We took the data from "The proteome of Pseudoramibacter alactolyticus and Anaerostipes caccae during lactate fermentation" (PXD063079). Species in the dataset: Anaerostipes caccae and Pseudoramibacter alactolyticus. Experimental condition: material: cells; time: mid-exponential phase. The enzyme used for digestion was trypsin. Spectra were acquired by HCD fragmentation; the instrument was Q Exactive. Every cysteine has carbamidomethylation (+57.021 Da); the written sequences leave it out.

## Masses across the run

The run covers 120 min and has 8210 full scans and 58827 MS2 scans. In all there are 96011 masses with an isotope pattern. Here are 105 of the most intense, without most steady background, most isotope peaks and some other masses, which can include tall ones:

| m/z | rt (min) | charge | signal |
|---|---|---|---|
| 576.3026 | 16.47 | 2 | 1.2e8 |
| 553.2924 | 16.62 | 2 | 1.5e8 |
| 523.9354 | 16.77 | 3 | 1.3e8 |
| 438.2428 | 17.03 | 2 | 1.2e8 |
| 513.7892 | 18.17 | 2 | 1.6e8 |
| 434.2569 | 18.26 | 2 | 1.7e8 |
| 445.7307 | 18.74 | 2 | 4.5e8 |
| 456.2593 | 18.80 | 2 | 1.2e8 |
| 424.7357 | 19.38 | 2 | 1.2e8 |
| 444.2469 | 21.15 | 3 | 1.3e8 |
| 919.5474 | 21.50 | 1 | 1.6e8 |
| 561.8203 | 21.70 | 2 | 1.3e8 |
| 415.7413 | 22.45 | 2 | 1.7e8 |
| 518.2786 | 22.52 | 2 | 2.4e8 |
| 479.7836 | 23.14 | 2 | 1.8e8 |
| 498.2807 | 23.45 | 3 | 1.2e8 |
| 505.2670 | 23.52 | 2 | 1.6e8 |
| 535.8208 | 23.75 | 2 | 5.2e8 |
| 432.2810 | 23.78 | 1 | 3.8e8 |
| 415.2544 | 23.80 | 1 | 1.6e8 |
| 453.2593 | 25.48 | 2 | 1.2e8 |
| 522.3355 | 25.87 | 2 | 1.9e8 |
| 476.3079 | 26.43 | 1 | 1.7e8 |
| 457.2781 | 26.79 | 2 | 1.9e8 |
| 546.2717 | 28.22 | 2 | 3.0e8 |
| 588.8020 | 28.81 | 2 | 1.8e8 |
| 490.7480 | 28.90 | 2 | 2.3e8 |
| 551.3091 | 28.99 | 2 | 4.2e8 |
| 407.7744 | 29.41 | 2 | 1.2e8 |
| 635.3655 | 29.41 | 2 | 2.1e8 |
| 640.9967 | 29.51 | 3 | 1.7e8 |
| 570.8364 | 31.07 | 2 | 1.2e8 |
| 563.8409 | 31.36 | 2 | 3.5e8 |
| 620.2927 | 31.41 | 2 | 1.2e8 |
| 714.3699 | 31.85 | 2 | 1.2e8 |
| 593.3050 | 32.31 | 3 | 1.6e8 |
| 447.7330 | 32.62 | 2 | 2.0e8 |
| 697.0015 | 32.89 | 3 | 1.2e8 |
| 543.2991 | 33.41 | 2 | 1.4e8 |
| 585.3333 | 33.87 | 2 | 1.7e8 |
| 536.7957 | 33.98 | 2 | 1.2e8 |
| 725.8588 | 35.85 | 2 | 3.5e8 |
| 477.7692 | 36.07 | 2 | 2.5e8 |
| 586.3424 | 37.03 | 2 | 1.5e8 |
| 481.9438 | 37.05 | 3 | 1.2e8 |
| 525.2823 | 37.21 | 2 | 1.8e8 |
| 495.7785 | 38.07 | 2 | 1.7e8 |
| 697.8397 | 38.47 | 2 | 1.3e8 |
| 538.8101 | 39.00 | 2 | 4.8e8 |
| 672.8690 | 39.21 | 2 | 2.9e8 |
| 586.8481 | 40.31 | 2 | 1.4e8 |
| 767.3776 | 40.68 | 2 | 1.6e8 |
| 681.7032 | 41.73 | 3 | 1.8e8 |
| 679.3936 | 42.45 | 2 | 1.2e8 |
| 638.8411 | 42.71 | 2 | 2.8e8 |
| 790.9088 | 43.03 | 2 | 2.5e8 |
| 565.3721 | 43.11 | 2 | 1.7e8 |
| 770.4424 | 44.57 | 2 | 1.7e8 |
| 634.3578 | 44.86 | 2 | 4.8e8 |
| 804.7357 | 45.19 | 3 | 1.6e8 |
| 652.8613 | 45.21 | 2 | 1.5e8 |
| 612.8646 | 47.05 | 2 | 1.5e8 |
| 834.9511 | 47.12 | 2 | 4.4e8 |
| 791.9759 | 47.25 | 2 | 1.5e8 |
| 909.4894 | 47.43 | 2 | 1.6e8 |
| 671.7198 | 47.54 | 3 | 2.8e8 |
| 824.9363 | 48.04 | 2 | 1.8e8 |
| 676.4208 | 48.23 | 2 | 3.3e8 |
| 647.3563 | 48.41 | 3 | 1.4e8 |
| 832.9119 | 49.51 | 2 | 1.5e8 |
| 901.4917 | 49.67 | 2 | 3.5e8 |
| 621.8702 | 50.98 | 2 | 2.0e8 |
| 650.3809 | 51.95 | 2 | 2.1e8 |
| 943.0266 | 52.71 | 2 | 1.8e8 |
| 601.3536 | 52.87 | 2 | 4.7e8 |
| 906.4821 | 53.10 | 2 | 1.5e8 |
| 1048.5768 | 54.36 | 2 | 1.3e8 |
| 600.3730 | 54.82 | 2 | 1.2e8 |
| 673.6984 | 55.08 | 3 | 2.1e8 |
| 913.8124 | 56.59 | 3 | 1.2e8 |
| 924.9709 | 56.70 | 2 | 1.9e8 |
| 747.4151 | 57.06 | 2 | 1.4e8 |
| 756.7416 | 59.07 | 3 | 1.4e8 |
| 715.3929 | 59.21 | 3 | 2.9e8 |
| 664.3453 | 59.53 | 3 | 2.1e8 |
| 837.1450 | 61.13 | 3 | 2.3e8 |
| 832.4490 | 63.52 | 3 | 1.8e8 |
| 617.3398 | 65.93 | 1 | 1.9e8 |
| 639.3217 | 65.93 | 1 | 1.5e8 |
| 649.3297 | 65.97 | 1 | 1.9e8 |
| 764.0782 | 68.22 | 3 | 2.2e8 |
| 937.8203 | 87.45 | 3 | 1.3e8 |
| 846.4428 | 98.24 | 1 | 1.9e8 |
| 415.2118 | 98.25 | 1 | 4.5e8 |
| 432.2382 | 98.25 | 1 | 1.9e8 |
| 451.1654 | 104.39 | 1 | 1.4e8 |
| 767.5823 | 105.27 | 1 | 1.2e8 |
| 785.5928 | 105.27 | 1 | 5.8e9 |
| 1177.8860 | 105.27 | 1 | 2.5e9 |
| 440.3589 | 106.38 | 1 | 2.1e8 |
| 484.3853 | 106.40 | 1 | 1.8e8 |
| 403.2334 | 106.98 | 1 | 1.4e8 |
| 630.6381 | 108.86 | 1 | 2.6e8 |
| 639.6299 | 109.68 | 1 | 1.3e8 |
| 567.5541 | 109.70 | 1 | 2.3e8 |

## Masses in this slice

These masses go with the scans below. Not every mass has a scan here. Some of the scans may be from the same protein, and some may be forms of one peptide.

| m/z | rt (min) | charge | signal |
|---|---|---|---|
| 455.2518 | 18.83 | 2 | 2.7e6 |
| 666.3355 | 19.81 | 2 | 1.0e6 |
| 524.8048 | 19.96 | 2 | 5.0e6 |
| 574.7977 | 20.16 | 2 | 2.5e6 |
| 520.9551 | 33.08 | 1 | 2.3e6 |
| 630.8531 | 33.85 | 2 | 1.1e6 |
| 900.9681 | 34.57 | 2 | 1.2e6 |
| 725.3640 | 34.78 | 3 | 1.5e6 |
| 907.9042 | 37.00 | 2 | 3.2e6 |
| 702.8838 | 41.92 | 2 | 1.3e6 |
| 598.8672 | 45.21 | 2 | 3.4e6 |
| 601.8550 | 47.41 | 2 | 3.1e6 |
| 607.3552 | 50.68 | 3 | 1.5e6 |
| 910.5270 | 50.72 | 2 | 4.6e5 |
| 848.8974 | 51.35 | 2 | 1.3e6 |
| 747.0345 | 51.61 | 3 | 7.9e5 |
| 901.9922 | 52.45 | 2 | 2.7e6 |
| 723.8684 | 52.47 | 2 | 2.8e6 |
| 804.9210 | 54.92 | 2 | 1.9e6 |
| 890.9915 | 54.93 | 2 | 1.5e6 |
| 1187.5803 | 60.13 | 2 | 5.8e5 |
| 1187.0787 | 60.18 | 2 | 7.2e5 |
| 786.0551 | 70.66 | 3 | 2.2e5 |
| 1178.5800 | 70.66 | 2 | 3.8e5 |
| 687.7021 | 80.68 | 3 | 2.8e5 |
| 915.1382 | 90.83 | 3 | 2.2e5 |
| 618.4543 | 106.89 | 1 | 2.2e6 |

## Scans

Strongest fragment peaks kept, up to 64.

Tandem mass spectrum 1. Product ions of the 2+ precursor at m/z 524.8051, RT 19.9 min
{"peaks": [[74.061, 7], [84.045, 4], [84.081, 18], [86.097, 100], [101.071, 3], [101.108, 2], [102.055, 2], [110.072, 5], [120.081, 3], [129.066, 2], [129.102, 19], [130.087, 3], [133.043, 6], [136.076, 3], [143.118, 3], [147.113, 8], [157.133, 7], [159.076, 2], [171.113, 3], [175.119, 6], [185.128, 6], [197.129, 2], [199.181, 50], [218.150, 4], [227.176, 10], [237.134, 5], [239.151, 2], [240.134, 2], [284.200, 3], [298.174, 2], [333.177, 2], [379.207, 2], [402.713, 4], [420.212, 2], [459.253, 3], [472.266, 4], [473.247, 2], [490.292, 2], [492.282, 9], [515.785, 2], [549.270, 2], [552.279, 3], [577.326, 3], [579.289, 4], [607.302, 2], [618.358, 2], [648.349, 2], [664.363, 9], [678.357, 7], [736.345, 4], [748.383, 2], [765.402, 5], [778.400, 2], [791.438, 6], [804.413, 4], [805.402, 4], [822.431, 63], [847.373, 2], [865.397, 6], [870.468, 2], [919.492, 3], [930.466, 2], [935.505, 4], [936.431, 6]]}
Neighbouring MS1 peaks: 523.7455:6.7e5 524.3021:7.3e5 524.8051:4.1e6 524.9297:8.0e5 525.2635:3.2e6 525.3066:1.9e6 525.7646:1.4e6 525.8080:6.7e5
Assignments: immonium T = 74.061, immonium L/I = 86.097, internal-IG-CO = 143.118, internal-GT = 159.076, internal-IG = 171.113, y1 = 175.119, a2 = 199.181, b2 = 227.176, b3 = 284.200, y8-H2O++ = 402.713, y9-H2O++ = 459.253, y4 = 490.292, y5 = 577.326, y6 = 664.363, y7-NH3 = 748.383, y7 = 765.402, y8-H2O = 804.413, y8-NH3 = 805.402, y8 = 822.431, y9 = 935.505
Best hit: LIGTSSTTIR 99%
Further peaks fit a co-eluting peptide: LAEEDPTFK, charge 2, m/z 525.26; its peaks: y1 = 147.113, b2 = 185.128, y4 = 492.282, y6 = 736.345, y7 = 865.397, y8 = 936.431

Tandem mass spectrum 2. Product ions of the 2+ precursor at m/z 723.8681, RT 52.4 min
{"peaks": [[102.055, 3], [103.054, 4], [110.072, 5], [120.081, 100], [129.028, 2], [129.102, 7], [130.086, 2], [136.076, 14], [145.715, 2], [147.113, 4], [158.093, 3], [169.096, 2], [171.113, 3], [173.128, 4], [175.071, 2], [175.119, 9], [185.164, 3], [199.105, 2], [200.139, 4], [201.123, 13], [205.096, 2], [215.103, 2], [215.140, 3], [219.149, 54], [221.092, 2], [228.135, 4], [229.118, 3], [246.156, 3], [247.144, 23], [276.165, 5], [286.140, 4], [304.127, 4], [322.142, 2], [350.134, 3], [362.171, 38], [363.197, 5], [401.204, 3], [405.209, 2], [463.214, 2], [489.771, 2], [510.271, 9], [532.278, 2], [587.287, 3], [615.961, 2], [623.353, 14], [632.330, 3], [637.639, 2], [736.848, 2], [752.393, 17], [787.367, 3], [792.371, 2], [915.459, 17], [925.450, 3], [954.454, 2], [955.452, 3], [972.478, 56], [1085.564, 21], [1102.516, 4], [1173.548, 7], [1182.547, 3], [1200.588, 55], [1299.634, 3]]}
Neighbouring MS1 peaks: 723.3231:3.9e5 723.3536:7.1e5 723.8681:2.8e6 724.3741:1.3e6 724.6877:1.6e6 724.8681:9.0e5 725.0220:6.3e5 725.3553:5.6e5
Assignments: immonium E = 102.055, immonium F = 120.081, immonium Y = 136.076, y1-NH3 = 158.093, internal-LG = 171.113, y1 = 175.119, internal-DL-CO = 201.123, internal-VD = 215.103, a2 = 219.149, internal-GY = 221.092, internal-DL = 229.118, b2 = 247.144, y2 = 276.165, internal-DLG = 286.140, internal-GYE = 350.134, b3 = 362.171, y3 = 363.197, y4 = 510.271, b5 = 532.278, y5 = 623.353, y6 = 752.393, y7 = 915.459, y8-H2O = 954.454, y8-NH3 = 955.452, y8 = 972.478, y9 = 1085.564, y10 = 1200.588
Best hit: FVDLGYEIFSTR 99%

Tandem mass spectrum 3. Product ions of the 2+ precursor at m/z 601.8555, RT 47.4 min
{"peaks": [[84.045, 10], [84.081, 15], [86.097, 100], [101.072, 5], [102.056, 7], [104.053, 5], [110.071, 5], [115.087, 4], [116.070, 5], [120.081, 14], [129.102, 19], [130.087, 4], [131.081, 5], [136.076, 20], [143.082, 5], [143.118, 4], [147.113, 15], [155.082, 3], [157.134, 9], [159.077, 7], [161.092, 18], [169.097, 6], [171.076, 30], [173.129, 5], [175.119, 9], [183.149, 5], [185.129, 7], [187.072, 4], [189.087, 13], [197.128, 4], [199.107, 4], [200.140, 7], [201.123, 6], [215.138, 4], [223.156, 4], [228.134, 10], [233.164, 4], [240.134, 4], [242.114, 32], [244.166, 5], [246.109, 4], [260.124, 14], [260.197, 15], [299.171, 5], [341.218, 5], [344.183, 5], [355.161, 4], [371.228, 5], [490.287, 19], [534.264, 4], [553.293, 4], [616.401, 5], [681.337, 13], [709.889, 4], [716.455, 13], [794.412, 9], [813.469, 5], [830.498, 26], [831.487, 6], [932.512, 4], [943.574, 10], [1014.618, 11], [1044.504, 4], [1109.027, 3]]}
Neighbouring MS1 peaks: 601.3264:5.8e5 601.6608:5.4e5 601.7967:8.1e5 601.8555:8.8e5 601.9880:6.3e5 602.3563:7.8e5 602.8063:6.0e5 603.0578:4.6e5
Assignments: immonium E-H2O = 84.045, immonium K-NH3 = 84.081, immonium L/I = 86.097, immonium E = 102.056, y1-H2O = 129.102, y1-NH3 = 130.087, internal-SA-CO = 131.081, y1 = 147.113, internal-AL-CO = 157.134, internal-SA = 159.077, a2 = 161.092, b2-H2O = 171.076, internal-AL = 185.129, b2 = 189.087, internal-IT-H2O = 197.128, internal-LN-CO = 200.140, internal-IT = 215.138, internal-LN = 228.134, b3-H2O = 242.114, b3 = 260.124, y2 = 260.197, internal-ALN = 299.171, internal-LNI = 341.218, internal-ITE = 344.183, y3-H2O = 371.228, y4 = 490.287, y6 = 716.455, y7-NH3 = 813.469, y7 = 830.498, y8 = 943.574, y9 = 1014.618
Best hit: TSALNIITELK 99%

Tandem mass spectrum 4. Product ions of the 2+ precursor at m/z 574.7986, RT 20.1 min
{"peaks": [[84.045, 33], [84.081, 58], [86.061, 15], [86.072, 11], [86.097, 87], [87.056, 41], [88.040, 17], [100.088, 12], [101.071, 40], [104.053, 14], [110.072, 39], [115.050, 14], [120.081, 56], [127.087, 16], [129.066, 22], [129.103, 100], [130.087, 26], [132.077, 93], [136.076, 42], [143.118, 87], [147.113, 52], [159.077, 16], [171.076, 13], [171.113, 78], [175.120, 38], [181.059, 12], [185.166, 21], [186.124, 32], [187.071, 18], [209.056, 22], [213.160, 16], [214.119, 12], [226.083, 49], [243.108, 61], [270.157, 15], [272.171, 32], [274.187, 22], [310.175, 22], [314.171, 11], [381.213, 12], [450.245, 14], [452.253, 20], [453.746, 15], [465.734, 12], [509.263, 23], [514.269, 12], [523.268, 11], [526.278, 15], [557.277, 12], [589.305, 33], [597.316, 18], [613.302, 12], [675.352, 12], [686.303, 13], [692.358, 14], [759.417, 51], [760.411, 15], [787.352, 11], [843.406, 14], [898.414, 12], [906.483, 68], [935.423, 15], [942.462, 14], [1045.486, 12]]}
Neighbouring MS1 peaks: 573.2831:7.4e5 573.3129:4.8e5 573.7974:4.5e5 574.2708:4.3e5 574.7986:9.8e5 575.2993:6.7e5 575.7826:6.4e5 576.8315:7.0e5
Assignments: immonium Q-NH3 = 84.045, immonium K-NH3 = 84.081, immonium L/I = 86.097, a1 = 87.056, immonium Q = 101.071, immonium H = 110.072, immonium F = 120.081, y1-H2O = 129.103, y1-NH3 = 130.087, immonium Y = 136.076, y1 = 147.113, b2-NH3 = 226.083, b2 = 243.108, y2 = 310.175, y3 = 381.213, y4 = 452.253, y8++ = 453.746, y9-NH3++ = 509.263, y5 = 589.305, y7 = 759.417, y8 = 906.483
Best hit: NQFGIHAAYK 99%

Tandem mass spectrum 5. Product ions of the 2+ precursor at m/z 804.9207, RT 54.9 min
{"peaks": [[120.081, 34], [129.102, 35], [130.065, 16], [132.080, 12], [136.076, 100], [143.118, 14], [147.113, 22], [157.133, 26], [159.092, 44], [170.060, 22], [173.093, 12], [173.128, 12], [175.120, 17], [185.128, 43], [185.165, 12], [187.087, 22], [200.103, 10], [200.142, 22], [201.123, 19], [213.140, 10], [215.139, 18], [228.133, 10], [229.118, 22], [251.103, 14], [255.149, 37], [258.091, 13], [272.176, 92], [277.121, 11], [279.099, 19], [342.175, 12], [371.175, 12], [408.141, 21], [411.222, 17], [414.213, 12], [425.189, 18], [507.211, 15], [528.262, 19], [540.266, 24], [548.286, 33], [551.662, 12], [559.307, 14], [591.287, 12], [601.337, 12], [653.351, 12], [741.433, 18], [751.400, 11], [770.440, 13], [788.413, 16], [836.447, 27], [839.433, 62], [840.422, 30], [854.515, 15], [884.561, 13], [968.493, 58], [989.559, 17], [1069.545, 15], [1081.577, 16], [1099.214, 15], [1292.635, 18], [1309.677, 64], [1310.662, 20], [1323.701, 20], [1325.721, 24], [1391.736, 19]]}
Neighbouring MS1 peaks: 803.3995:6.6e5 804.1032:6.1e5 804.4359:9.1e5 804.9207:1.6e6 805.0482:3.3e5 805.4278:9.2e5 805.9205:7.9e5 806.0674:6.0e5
Assignments: y1-H2O = 129.102, immonium Y = 136.076, y1 = 147.113, immonium W = 159.092, a2 = 272.176, internal-INN = 342.175, y3 = 411.222, b3 = 414.213, b4 = 528.262, y4 = 540.266, y5 = 653.351, y8 = 968.493, y9 = 1081.577, y11-NH3 = 1292.635, y11 = 1309.677
Best hit: WINNLESVIETYK 99%

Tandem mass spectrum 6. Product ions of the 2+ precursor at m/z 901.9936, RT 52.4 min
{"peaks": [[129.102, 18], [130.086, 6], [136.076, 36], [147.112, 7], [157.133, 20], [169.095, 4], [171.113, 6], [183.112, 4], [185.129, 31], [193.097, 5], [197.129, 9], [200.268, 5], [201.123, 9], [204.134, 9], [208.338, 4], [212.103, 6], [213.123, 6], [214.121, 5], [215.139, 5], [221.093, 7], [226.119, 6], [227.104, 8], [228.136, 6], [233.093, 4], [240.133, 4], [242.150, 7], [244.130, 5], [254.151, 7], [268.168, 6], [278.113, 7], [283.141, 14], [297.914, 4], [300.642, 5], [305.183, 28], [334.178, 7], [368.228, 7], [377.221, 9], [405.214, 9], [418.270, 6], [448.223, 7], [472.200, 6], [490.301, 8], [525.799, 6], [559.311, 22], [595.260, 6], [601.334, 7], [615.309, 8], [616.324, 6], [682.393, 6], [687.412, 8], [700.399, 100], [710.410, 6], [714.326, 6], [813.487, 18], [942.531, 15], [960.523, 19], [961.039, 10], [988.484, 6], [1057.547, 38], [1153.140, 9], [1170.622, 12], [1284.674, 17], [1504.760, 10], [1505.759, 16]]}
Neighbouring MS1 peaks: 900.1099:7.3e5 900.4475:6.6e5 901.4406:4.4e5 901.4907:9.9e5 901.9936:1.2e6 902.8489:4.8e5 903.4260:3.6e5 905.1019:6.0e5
Assignments: y1-H2O = 129.102, y1-NH3 = 130.086, immonium Y = 136.076, y1 = 147.112, a2 = 157.133, internal-IG = 171.113, b2 = 185.129, internal-GY-CO = 193.097, internal-IT-H2O = 197.129, y2 = 204.134, internal-PN = 212.103, internal-IT = 215.139, internal-GY = 221.093, internal-NL = 228.136, internal-AIG = 242.150, internal-YN = 278.113, internal-PNA = 283.141, y3 = 305.183, internal-IGY = 334.178, internal-AIGY = 405.214, y4 = 418.270, internal-NLDE = 472.200, b6-NH3 = 615.309, y7-H2O = 682.393, y7 = 700.399, y8 = 813.487, y9 = 942.531, y10 = 1057.547, y11 = 1170.622, y12 = 1284.674, y14 = 1504.760, y14 iso1 = 1505.759
Best hit: IAIGYNLDEIPNAITGK isolated at M+1 99%

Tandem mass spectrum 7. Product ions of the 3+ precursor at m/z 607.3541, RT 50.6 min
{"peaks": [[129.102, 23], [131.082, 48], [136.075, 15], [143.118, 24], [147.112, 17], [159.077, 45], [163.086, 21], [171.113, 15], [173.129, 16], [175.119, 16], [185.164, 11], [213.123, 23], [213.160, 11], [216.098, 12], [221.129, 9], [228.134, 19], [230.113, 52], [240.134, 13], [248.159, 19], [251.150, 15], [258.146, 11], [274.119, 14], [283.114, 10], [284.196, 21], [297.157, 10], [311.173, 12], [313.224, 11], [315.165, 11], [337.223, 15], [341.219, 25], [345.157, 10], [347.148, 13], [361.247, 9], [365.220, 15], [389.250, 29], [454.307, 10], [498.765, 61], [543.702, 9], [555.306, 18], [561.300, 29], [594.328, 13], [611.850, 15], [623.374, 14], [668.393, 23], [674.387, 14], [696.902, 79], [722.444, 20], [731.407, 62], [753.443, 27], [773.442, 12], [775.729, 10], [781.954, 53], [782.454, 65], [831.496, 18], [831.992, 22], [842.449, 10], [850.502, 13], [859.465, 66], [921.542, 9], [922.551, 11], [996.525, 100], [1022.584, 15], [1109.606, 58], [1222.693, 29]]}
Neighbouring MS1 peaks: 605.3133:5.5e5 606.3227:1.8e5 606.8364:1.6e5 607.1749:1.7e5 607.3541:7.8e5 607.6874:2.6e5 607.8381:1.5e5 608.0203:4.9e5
Assignments: a2 = 131.082, internal-AV-CO = 143.118, b2 = 159.077, internal-AV = 171.113, y1 = 175.119, internal-AVG = 228.134, b3-H2O = 240.134, internal-LH = 251.150, b3 = 258.146, internal-LGI = 284.196, b4-H2O = 297.157, b4 = 315.165, internal-AVGL = 341.219, y3 = 389.250, y9++ = 498.765, y10++ = 555.306, y5 = 561.300, y11++ = 611.850, y12++ = 668.393, y6 = 674.387, y13++ = 696.902, y7 = 731.407, y14++ = 753.443, y15-NH3++ = 773.442, y15++ = 781.954, y15++ iso1 = 782.454, y16++ = 831.496, y16++ iso1 = 831.992, y8-NH3 = 842.449, y8 = 859.465, y9 = 996.525, y10 = 1109.606, y11 = 1222.693
Best hit: SAVGLGIILHQGLGDTIR 99%

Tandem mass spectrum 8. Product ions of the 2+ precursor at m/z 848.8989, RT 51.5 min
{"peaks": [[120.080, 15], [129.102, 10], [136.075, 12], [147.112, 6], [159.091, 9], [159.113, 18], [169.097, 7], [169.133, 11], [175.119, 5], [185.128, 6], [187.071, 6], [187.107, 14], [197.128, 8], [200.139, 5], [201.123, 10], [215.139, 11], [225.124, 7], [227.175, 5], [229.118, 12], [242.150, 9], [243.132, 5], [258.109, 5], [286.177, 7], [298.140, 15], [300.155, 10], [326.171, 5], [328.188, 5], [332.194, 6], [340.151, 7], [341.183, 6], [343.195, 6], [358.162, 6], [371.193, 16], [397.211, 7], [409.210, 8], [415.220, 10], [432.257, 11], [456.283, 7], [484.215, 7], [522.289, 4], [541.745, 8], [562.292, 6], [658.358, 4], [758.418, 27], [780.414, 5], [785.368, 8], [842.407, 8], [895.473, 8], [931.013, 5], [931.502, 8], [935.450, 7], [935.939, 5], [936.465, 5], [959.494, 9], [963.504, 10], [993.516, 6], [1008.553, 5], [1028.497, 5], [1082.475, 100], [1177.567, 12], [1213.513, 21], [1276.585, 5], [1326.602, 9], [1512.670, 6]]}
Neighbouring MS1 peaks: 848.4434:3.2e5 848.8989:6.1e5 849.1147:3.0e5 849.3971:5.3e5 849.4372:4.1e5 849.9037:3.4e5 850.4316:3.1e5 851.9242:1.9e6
Assignments: no assignments
Best hit: no peptide assigned

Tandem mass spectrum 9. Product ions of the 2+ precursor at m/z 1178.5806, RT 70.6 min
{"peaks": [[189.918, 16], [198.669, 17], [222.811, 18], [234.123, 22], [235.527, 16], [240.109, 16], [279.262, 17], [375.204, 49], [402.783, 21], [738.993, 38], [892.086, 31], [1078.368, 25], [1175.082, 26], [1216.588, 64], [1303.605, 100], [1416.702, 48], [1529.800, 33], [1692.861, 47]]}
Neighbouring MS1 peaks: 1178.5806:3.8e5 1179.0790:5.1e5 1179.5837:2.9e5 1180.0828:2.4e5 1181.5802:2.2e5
Assignments: a2 = 234.123, b3 = 375.204, y10 = 1216.588, y11 = 1303.605, y12 = 1416.702, y13 = 1529.800, y14 = 1692.861
Best hit: NFLSSDYLISPSEFMTTIYK 90%

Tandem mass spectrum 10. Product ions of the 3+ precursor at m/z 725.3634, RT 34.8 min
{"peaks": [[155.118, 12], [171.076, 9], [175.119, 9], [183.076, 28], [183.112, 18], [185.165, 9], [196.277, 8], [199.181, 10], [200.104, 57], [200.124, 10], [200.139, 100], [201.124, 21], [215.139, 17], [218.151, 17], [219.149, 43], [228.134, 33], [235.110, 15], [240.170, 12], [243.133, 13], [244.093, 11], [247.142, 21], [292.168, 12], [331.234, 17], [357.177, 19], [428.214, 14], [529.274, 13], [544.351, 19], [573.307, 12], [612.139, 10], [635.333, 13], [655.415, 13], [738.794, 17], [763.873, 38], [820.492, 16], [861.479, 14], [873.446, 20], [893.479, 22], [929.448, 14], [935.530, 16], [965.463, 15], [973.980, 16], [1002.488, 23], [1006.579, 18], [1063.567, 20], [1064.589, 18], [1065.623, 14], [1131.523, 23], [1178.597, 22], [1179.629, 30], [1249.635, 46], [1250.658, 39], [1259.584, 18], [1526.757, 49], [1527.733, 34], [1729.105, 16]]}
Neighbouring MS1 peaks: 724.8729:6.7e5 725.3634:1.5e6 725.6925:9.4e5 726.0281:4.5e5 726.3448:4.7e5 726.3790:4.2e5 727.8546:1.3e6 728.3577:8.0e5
Assignments: a2 = 200.139, b2 = 228.134, y3 = 331.234, b3 = 357.177, y7-H2O++ = 428.214, y13++ = 763.873, y7 = 873.446, y16-NH3++ = 965.463, y16++ = 973.980, y8 = 1002.488, y9 = 1131.523, y10 = 1259.584, y13 = 1526.757
Best hit: NLEYKPGLQEESEYYAIK 85%

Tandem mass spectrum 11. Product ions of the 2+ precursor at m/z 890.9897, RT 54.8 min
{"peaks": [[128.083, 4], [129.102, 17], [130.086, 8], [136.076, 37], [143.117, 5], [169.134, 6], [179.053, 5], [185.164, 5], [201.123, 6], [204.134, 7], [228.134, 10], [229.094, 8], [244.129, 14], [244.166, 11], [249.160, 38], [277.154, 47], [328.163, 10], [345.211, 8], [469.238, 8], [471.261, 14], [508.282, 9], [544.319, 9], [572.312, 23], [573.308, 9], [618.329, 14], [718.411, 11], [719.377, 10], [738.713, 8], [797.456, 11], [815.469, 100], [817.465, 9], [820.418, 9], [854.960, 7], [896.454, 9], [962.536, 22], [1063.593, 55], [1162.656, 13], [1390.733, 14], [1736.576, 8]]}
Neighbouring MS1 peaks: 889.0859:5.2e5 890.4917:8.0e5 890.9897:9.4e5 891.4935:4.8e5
Assignments: y1-H2O = 129.102, y1-NH3 = 130.086, immonium Y = 136.076, internal-VT = 201.123, internal-IN = 228.134, internal-NN = 229.094, y2 = 244.166, a2 = 249.160, b2 = 277.154, internal-NNV = 328.163, y3 = 345.211, internal-PPLY = 471.261, y4 = 508.282, internal-PPLYT = 572.312, y10-NH3++ = 573.308, b5 = 618.329, y6 = 718.411, y7-H2O = 797.456, y7 = 815.469, y8 = 962.536, y9 = 1063.593, y10 = 1162.656, y12 = 1390.733
Best hit: YLINNVTFPPLYTPK isolated at M+1 99%

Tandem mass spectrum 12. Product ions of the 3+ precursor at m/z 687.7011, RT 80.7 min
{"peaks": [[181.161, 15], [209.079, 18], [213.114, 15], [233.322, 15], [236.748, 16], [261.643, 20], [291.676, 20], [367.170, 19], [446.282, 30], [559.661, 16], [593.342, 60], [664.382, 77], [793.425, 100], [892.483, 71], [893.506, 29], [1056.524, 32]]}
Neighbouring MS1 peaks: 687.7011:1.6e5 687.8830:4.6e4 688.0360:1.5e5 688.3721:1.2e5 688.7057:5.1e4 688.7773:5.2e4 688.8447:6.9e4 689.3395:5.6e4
Assignments: y5 = 593.342, y6 = 664.382, y7 = 793.425, y8 = 892.483, b10 = 1056.524
Best hit: LAQGETLDDLLVEAFATVR 90%

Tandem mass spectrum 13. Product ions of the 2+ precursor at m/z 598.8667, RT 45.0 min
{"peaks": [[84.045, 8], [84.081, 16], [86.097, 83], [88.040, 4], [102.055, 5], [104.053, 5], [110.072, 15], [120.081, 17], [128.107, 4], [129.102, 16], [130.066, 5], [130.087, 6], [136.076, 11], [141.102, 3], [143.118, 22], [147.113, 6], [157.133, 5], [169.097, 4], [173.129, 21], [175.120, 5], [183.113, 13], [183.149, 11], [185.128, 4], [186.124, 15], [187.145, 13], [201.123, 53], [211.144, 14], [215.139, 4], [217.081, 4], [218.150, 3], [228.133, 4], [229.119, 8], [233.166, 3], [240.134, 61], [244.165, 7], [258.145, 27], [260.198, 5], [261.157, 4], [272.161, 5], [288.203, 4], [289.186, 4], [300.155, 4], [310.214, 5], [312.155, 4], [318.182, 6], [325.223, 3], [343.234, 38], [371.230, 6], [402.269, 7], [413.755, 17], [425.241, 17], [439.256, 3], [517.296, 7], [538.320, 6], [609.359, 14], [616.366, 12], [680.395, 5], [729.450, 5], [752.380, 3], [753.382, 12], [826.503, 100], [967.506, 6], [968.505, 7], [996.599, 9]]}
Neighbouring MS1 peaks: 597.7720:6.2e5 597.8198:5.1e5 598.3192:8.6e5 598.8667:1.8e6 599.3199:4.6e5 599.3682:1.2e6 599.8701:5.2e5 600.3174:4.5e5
Assignments: immonium K-NH3 = 84.081, immonium L/I = 86.097, immonium D = 88.040, y1-H2O = 129.102, y1-NH3 = 130.087, y1 = 147.113, internal-LA-CO = 157.133, a2 = 173.129, b2-H2O = 183.113, internal-IP-CO = 183.149, internal-LA = 185.128, b2 = 201.123, internal-IP = 211.144, y2 = 218.150, internal-DL = 229.119, b3-H2O = 240.134, b3 = 258.145, y3-NH3 = 272.161, y3 = 289.186, internal-DLA = 300.155, internal-PIV = 310.214, a4 = 343.234, b4 = 371.230, y4 = 402.269, y8++ = 413.755, internal-PIVD = 425.241, y5 = 517.296, internal-PIVDL = 538.320, internal-PIVDLA = 609.359, y6 = 616.366, y7 = 729.450, y8 = 826.503, y10 = 996.599
Best hit: VTGIPIVDLAAK 99%

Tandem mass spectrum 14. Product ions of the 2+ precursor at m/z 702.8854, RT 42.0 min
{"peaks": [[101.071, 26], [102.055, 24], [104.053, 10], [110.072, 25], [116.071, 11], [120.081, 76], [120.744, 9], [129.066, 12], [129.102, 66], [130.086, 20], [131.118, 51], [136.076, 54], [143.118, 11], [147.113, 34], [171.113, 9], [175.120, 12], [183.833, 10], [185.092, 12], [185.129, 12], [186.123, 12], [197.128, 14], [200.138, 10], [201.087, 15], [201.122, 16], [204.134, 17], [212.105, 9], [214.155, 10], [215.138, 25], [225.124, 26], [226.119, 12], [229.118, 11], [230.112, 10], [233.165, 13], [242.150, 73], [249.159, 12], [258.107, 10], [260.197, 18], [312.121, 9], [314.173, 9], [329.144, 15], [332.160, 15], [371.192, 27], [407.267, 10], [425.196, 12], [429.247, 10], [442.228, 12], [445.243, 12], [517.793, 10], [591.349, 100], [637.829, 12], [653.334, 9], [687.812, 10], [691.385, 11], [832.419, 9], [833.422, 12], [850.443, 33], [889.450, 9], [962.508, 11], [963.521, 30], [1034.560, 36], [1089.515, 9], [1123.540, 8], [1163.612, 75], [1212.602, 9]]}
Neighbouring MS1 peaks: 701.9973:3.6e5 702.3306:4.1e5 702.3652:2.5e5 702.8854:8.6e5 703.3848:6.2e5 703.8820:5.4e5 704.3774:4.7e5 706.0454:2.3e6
Assignments: immonium Q = 101.071, immonium E = 102.055, immonium M = 104.053, immonium F = 120.081, y1-H2O = 129.102, y1-NH3 = 130.086, y1 = 147.113, internal-PS = 185.092, internal-AL = 185.129, internal-EA = 201.087, a2 = 214.155, b2-NH3 = 225.124, internal-QP = 226.119, internal-QE-CO = 230.112, b2 = 242.150, internal-QE = 258.107, y2 = 260.197, internal-EAL = 314.173, internal-QEA = 329.144, internal-PSF = 332.160, b3 = 371.192, y3 = 407.267, b4-NH3 = 425.196, b4 = 442.228, internal-PSFL = 445.243, y9++ = 517.793, y5 = 591.349, y11-NH3++ = 637.829, y7-NH3 = 833.422, y7 = 850.443, y8 = 963.521, y9 = 1034.560, y10 = 1163.612
Best hit: IQEALMQPSFLK 99%

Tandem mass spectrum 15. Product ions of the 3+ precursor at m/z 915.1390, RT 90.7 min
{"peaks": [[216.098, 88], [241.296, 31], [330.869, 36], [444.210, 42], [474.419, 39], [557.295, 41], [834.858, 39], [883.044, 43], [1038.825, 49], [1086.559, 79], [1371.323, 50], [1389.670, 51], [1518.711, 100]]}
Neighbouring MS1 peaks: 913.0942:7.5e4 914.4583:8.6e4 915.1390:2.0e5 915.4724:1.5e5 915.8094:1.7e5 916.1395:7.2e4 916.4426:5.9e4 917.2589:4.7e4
Assignments: b2 = 216.098, b4 = 444.210, b5 = 557.295, y9 = 1086.559, y12 = 1389.670, y13 = 1518.711
Best hit: TNIDLISLAGQVETMAADFEHLNIK 90%

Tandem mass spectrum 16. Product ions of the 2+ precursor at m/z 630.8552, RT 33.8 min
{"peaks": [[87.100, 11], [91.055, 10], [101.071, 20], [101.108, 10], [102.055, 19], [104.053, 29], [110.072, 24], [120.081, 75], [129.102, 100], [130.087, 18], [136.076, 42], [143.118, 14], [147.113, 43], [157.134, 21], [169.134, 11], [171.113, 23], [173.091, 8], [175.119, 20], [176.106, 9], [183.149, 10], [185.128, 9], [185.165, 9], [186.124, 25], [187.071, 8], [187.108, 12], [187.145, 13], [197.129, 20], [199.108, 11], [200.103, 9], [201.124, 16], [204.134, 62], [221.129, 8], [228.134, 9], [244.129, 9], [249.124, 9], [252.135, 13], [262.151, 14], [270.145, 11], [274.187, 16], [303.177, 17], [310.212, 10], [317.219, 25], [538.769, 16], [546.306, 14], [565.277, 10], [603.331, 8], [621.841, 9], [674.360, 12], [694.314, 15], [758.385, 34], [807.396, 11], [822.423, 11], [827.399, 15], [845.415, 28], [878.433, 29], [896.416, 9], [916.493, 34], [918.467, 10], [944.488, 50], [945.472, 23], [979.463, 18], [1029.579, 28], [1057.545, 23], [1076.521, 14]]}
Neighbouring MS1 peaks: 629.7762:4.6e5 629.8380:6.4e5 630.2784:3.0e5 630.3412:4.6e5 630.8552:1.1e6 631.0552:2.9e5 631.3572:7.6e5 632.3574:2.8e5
Assignments: immonium K = 101.108, immonium E = 102.055, immonium F = 120.081, y1-H2O = 129.102, y1-NH3 = 130.087, y1 = 147.113, y2-H2O = 186.124, y2-NH3 = 187.108, y2 = 204.134, y3 = 317.219, b4 = 546.306, precursor-H2O++ = 621.841, b6 = 758.385, b7-H2O = 827.399, b7 = 845.415, a8 = 916.493, b8 = 944.488
Best hit: RLEFPDSVIGK 90%

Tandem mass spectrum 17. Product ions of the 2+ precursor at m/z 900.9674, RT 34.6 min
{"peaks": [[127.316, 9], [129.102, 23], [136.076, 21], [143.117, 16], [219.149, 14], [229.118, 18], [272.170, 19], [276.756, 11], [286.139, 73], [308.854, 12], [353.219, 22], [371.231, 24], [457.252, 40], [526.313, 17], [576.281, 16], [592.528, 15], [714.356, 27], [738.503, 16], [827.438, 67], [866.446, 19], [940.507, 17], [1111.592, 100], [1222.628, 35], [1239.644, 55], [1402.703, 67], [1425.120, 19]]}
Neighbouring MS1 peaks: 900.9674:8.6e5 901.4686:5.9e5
Assignments: immonium Y = 136.076, b2 = 229.118, y2 = 272.170, b3 = 286.139, y4 = 457.252, y6 = 714.356, y7 = 827.438, y8 = 940.507, y10 = 1111.592, y11-NH3 = 1222.628, y11 = 1239.644, y12 = 1402.703
Best hit: LDGIYQGNIIQEGQPR 99%

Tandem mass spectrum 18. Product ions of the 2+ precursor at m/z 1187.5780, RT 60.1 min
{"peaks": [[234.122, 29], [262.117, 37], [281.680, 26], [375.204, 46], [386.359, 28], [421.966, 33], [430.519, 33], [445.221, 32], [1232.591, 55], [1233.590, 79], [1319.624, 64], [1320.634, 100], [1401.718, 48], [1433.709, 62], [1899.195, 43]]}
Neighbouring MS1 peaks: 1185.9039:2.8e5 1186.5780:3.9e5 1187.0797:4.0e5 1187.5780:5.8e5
Assignments: a2 = 234.122, b2 = 262.117, b3 = 375.204, y10 = 1232.591, y10 iso1 = 1233.590, y11 = 1319.624, y11 iso1 = 1320.634
Best hit: NFLSSDYLISPSEFM[+15.9949]TTIYK isolated at M+2 55%

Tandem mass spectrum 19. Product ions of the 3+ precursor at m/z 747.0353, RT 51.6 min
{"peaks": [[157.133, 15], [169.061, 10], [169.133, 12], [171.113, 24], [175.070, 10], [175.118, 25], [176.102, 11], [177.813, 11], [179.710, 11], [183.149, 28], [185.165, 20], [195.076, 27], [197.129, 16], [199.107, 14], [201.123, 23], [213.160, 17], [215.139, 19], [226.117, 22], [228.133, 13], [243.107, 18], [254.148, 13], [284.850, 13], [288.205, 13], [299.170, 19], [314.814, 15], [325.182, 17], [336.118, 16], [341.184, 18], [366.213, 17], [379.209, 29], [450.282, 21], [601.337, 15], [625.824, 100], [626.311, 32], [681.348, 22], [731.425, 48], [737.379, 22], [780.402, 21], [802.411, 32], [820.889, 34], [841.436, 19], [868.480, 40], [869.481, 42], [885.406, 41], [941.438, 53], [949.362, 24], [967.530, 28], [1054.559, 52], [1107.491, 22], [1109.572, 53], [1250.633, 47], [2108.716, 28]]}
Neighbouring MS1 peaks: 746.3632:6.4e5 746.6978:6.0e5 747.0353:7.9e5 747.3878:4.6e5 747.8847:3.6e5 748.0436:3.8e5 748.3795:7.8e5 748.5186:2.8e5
Assignments: b2 = 171.113, y1 = 175.118, internal-GQG = 243.107, y2 = 288.205, b3 = 299.170, y6++ = 366.213, y6 = 731.425, y7 = 868.480, y7 iso1 = 869.481, y15++ = 941.438, y8 = 967.530, y9 = 1054.559
Best hit: IGQGIEFDYCSVHSVWALR isolated at M+2 99%

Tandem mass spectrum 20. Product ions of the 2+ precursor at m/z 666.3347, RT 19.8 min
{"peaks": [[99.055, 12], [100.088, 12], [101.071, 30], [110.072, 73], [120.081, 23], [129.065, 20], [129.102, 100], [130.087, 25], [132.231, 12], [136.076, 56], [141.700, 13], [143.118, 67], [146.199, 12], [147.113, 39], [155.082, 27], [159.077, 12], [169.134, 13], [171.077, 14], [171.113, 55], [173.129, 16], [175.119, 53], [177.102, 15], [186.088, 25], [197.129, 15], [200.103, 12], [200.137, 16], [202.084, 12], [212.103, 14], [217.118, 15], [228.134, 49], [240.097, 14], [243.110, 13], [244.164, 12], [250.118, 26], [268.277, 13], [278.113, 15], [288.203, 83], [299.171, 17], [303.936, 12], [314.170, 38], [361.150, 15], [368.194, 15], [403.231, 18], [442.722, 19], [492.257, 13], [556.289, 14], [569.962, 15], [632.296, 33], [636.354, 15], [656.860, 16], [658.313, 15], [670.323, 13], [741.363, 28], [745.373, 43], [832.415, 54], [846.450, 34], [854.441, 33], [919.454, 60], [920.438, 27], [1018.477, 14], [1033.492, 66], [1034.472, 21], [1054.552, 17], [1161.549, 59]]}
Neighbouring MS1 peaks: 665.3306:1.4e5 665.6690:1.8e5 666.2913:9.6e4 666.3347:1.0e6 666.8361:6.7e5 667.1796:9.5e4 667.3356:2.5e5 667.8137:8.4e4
Assignments: a2 = 143.118, b2 = 171.113, y1 = 175.119, internal-AGA = 200.103, a3 = 200.137, b3 = 228.134, internal-GAN = 243.110, y2 = 288.203, b4 = 299.171, y3 = 403.231, y5 = 632.296, y7 = 832.415, y8 = 919.454, y9 = 1033.492, y11 = 1161.549
Best hit: VAGANSSLNDDIR 99%

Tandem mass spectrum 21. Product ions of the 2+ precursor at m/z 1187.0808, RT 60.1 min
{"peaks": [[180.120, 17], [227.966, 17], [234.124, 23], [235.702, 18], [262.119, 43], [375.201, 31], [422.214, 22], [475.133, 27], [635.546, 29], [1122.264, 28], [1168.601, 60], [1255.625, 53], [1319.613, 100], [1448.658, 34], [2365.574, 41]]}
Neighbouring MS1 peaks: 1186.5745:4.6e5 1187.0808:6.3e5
Assignments: a2 = 234.124, b2 = 262.119, b3 = 375.201, y11-CH4SO = 1255.625, y11 = 1319.613
Best hit: NFLSSDYLISPSEFM[+15.9949]TTIYK isolated at M+1 55%

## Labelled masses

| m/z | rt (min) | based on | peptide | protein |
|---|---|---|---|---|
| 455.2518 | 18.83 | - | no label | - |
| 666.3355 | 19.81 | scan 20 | VAGANSSLNDDIR | CDP-glycerol:poly(Glycerophosphate) glycerophosphotransferase (B0M989) |
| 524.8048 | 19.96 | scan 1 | LIGTSSTTIR | carB |
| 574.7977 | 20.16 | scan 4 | NQFGIHAAYK | carB |
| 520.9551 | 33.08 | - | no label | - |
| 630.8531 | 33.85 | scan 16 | RLEFPDSVIGK | carB |
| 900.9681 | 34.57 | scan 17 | LDGIYQGNIIQEGQPR | CDP-glycerol:poly(Glycerophosphate) glycerophosphotransferase (B0M989) |
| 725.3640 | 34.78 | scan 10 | NLEYKPGLQEESEYYAIK | carB |
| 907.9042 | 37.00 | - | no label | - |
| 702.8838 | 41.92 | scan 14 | IQEALMQPSFLK | CDP-glycerol:poly(Glycerophosphate) glycerophosphotransferase (B0M989) |
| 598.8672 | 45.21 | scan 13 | VTGIPIVDLAAK | carB |
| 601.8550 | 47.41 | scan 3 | TSALNIITELK | carB |
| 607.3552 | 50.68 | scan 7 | SAVGLGIILHQGLGDTIR | ispG |
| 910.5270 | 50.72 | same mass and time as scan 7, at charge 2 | SAVGLGIILHQGLGDTIR | ispG |
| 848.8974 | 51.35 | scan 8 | no label | - |
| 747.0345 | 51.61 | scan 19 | IGQGIEFDYCSVHSVWALR isolated at M+2 | carB |
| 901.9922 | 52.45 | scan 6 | IAIGYNLDEIPNAITGK isolated at M+1 | carB |
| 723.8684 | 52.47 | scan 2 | FVDLGYEIFSTR | carB |
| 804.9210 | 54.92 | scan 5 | WINNLESVIETYK | CDP-glycerol:poly(Glycerophosphate) glycerophosphotransferase (B0M989) |
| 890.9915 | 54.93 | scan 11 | YLINNVTFPPLYTPK isolated at M+1 | CDP-glycerol:poly(Glycerophosphate) glycerophosphotransferase (B0M989) |
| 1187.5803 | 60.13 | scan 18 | NFLSSDYLISPSEFM[+15.9949]TTIYK isolated at M+2 (uncertain) | CDP-glycerol:poly(Glycerophosphate) glycerophosphotransferase (B0M989), if the peptide is right |
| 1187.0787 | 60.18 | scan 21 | NFLSSDYLISPSEFM[+15.9949]TTIYK isolated at M+1 (uncertain) | CDP-glycerol:poly(Glycerophosphate) glycerophosphotransferase (B0M989), if the peptide is right |
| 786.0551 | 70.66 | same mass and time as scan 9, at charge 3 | NFLSSDYLISPSEFMTTIYK | CDP-glycerol:poly(Glycerophosphate) glycerophosphotransferase (B0M989) |
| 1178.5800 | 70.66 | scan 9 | NFLSSDYLISPSEFMTTIYK | CDP-glycerol:poly(Glycerophosphate) glycerophosphotransferase (B0M989) |
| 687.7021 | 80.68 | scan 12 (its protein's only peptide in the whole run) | LAQGETLDDLLVEAFATVR | secA (rests on one peptide) |
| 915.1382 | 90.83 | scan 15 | TNIDLISLAGQVETMAADFEHLNIK | ispG |
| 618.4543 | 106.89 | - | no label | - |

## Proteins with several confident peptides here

- Scans 1, 2, 3, 4, 6, 10, 13, 16 and 19: 9 peptides of Carbamoyl phosphate synthase large chain (carB, B0M8Z5, Anaerostipes caccae). These scans cover residues 115-124, 266-276, 325-341, 488-498, 512-521, 566-584, 849-860, 869-886 and 959-970 of its 1066 residues.
- Scans 5, 9, 11, 14, 17 and 20: 6 peptides of CDP-glycerol:poly(Glycerophosphate) glycerophosphotransferase (ANACAC_00191, B0M989, Anaerostipes caccae). These scans cover residues 125-139, 173-192, 197-212, 375-387, 493-505 and 641-652 of its 847 residues. Scans 18 and 21 may belong here too.
- Scans 7 and 15: 2 peptides of 4-hydroxy-3-methylbut-2-en-1-yl diphosphate synthase (flavodoxin) (ispG, B0MD55, Anaerostipes caccae). These scans cover residues 215-232 and 271-295 of its 358 residues.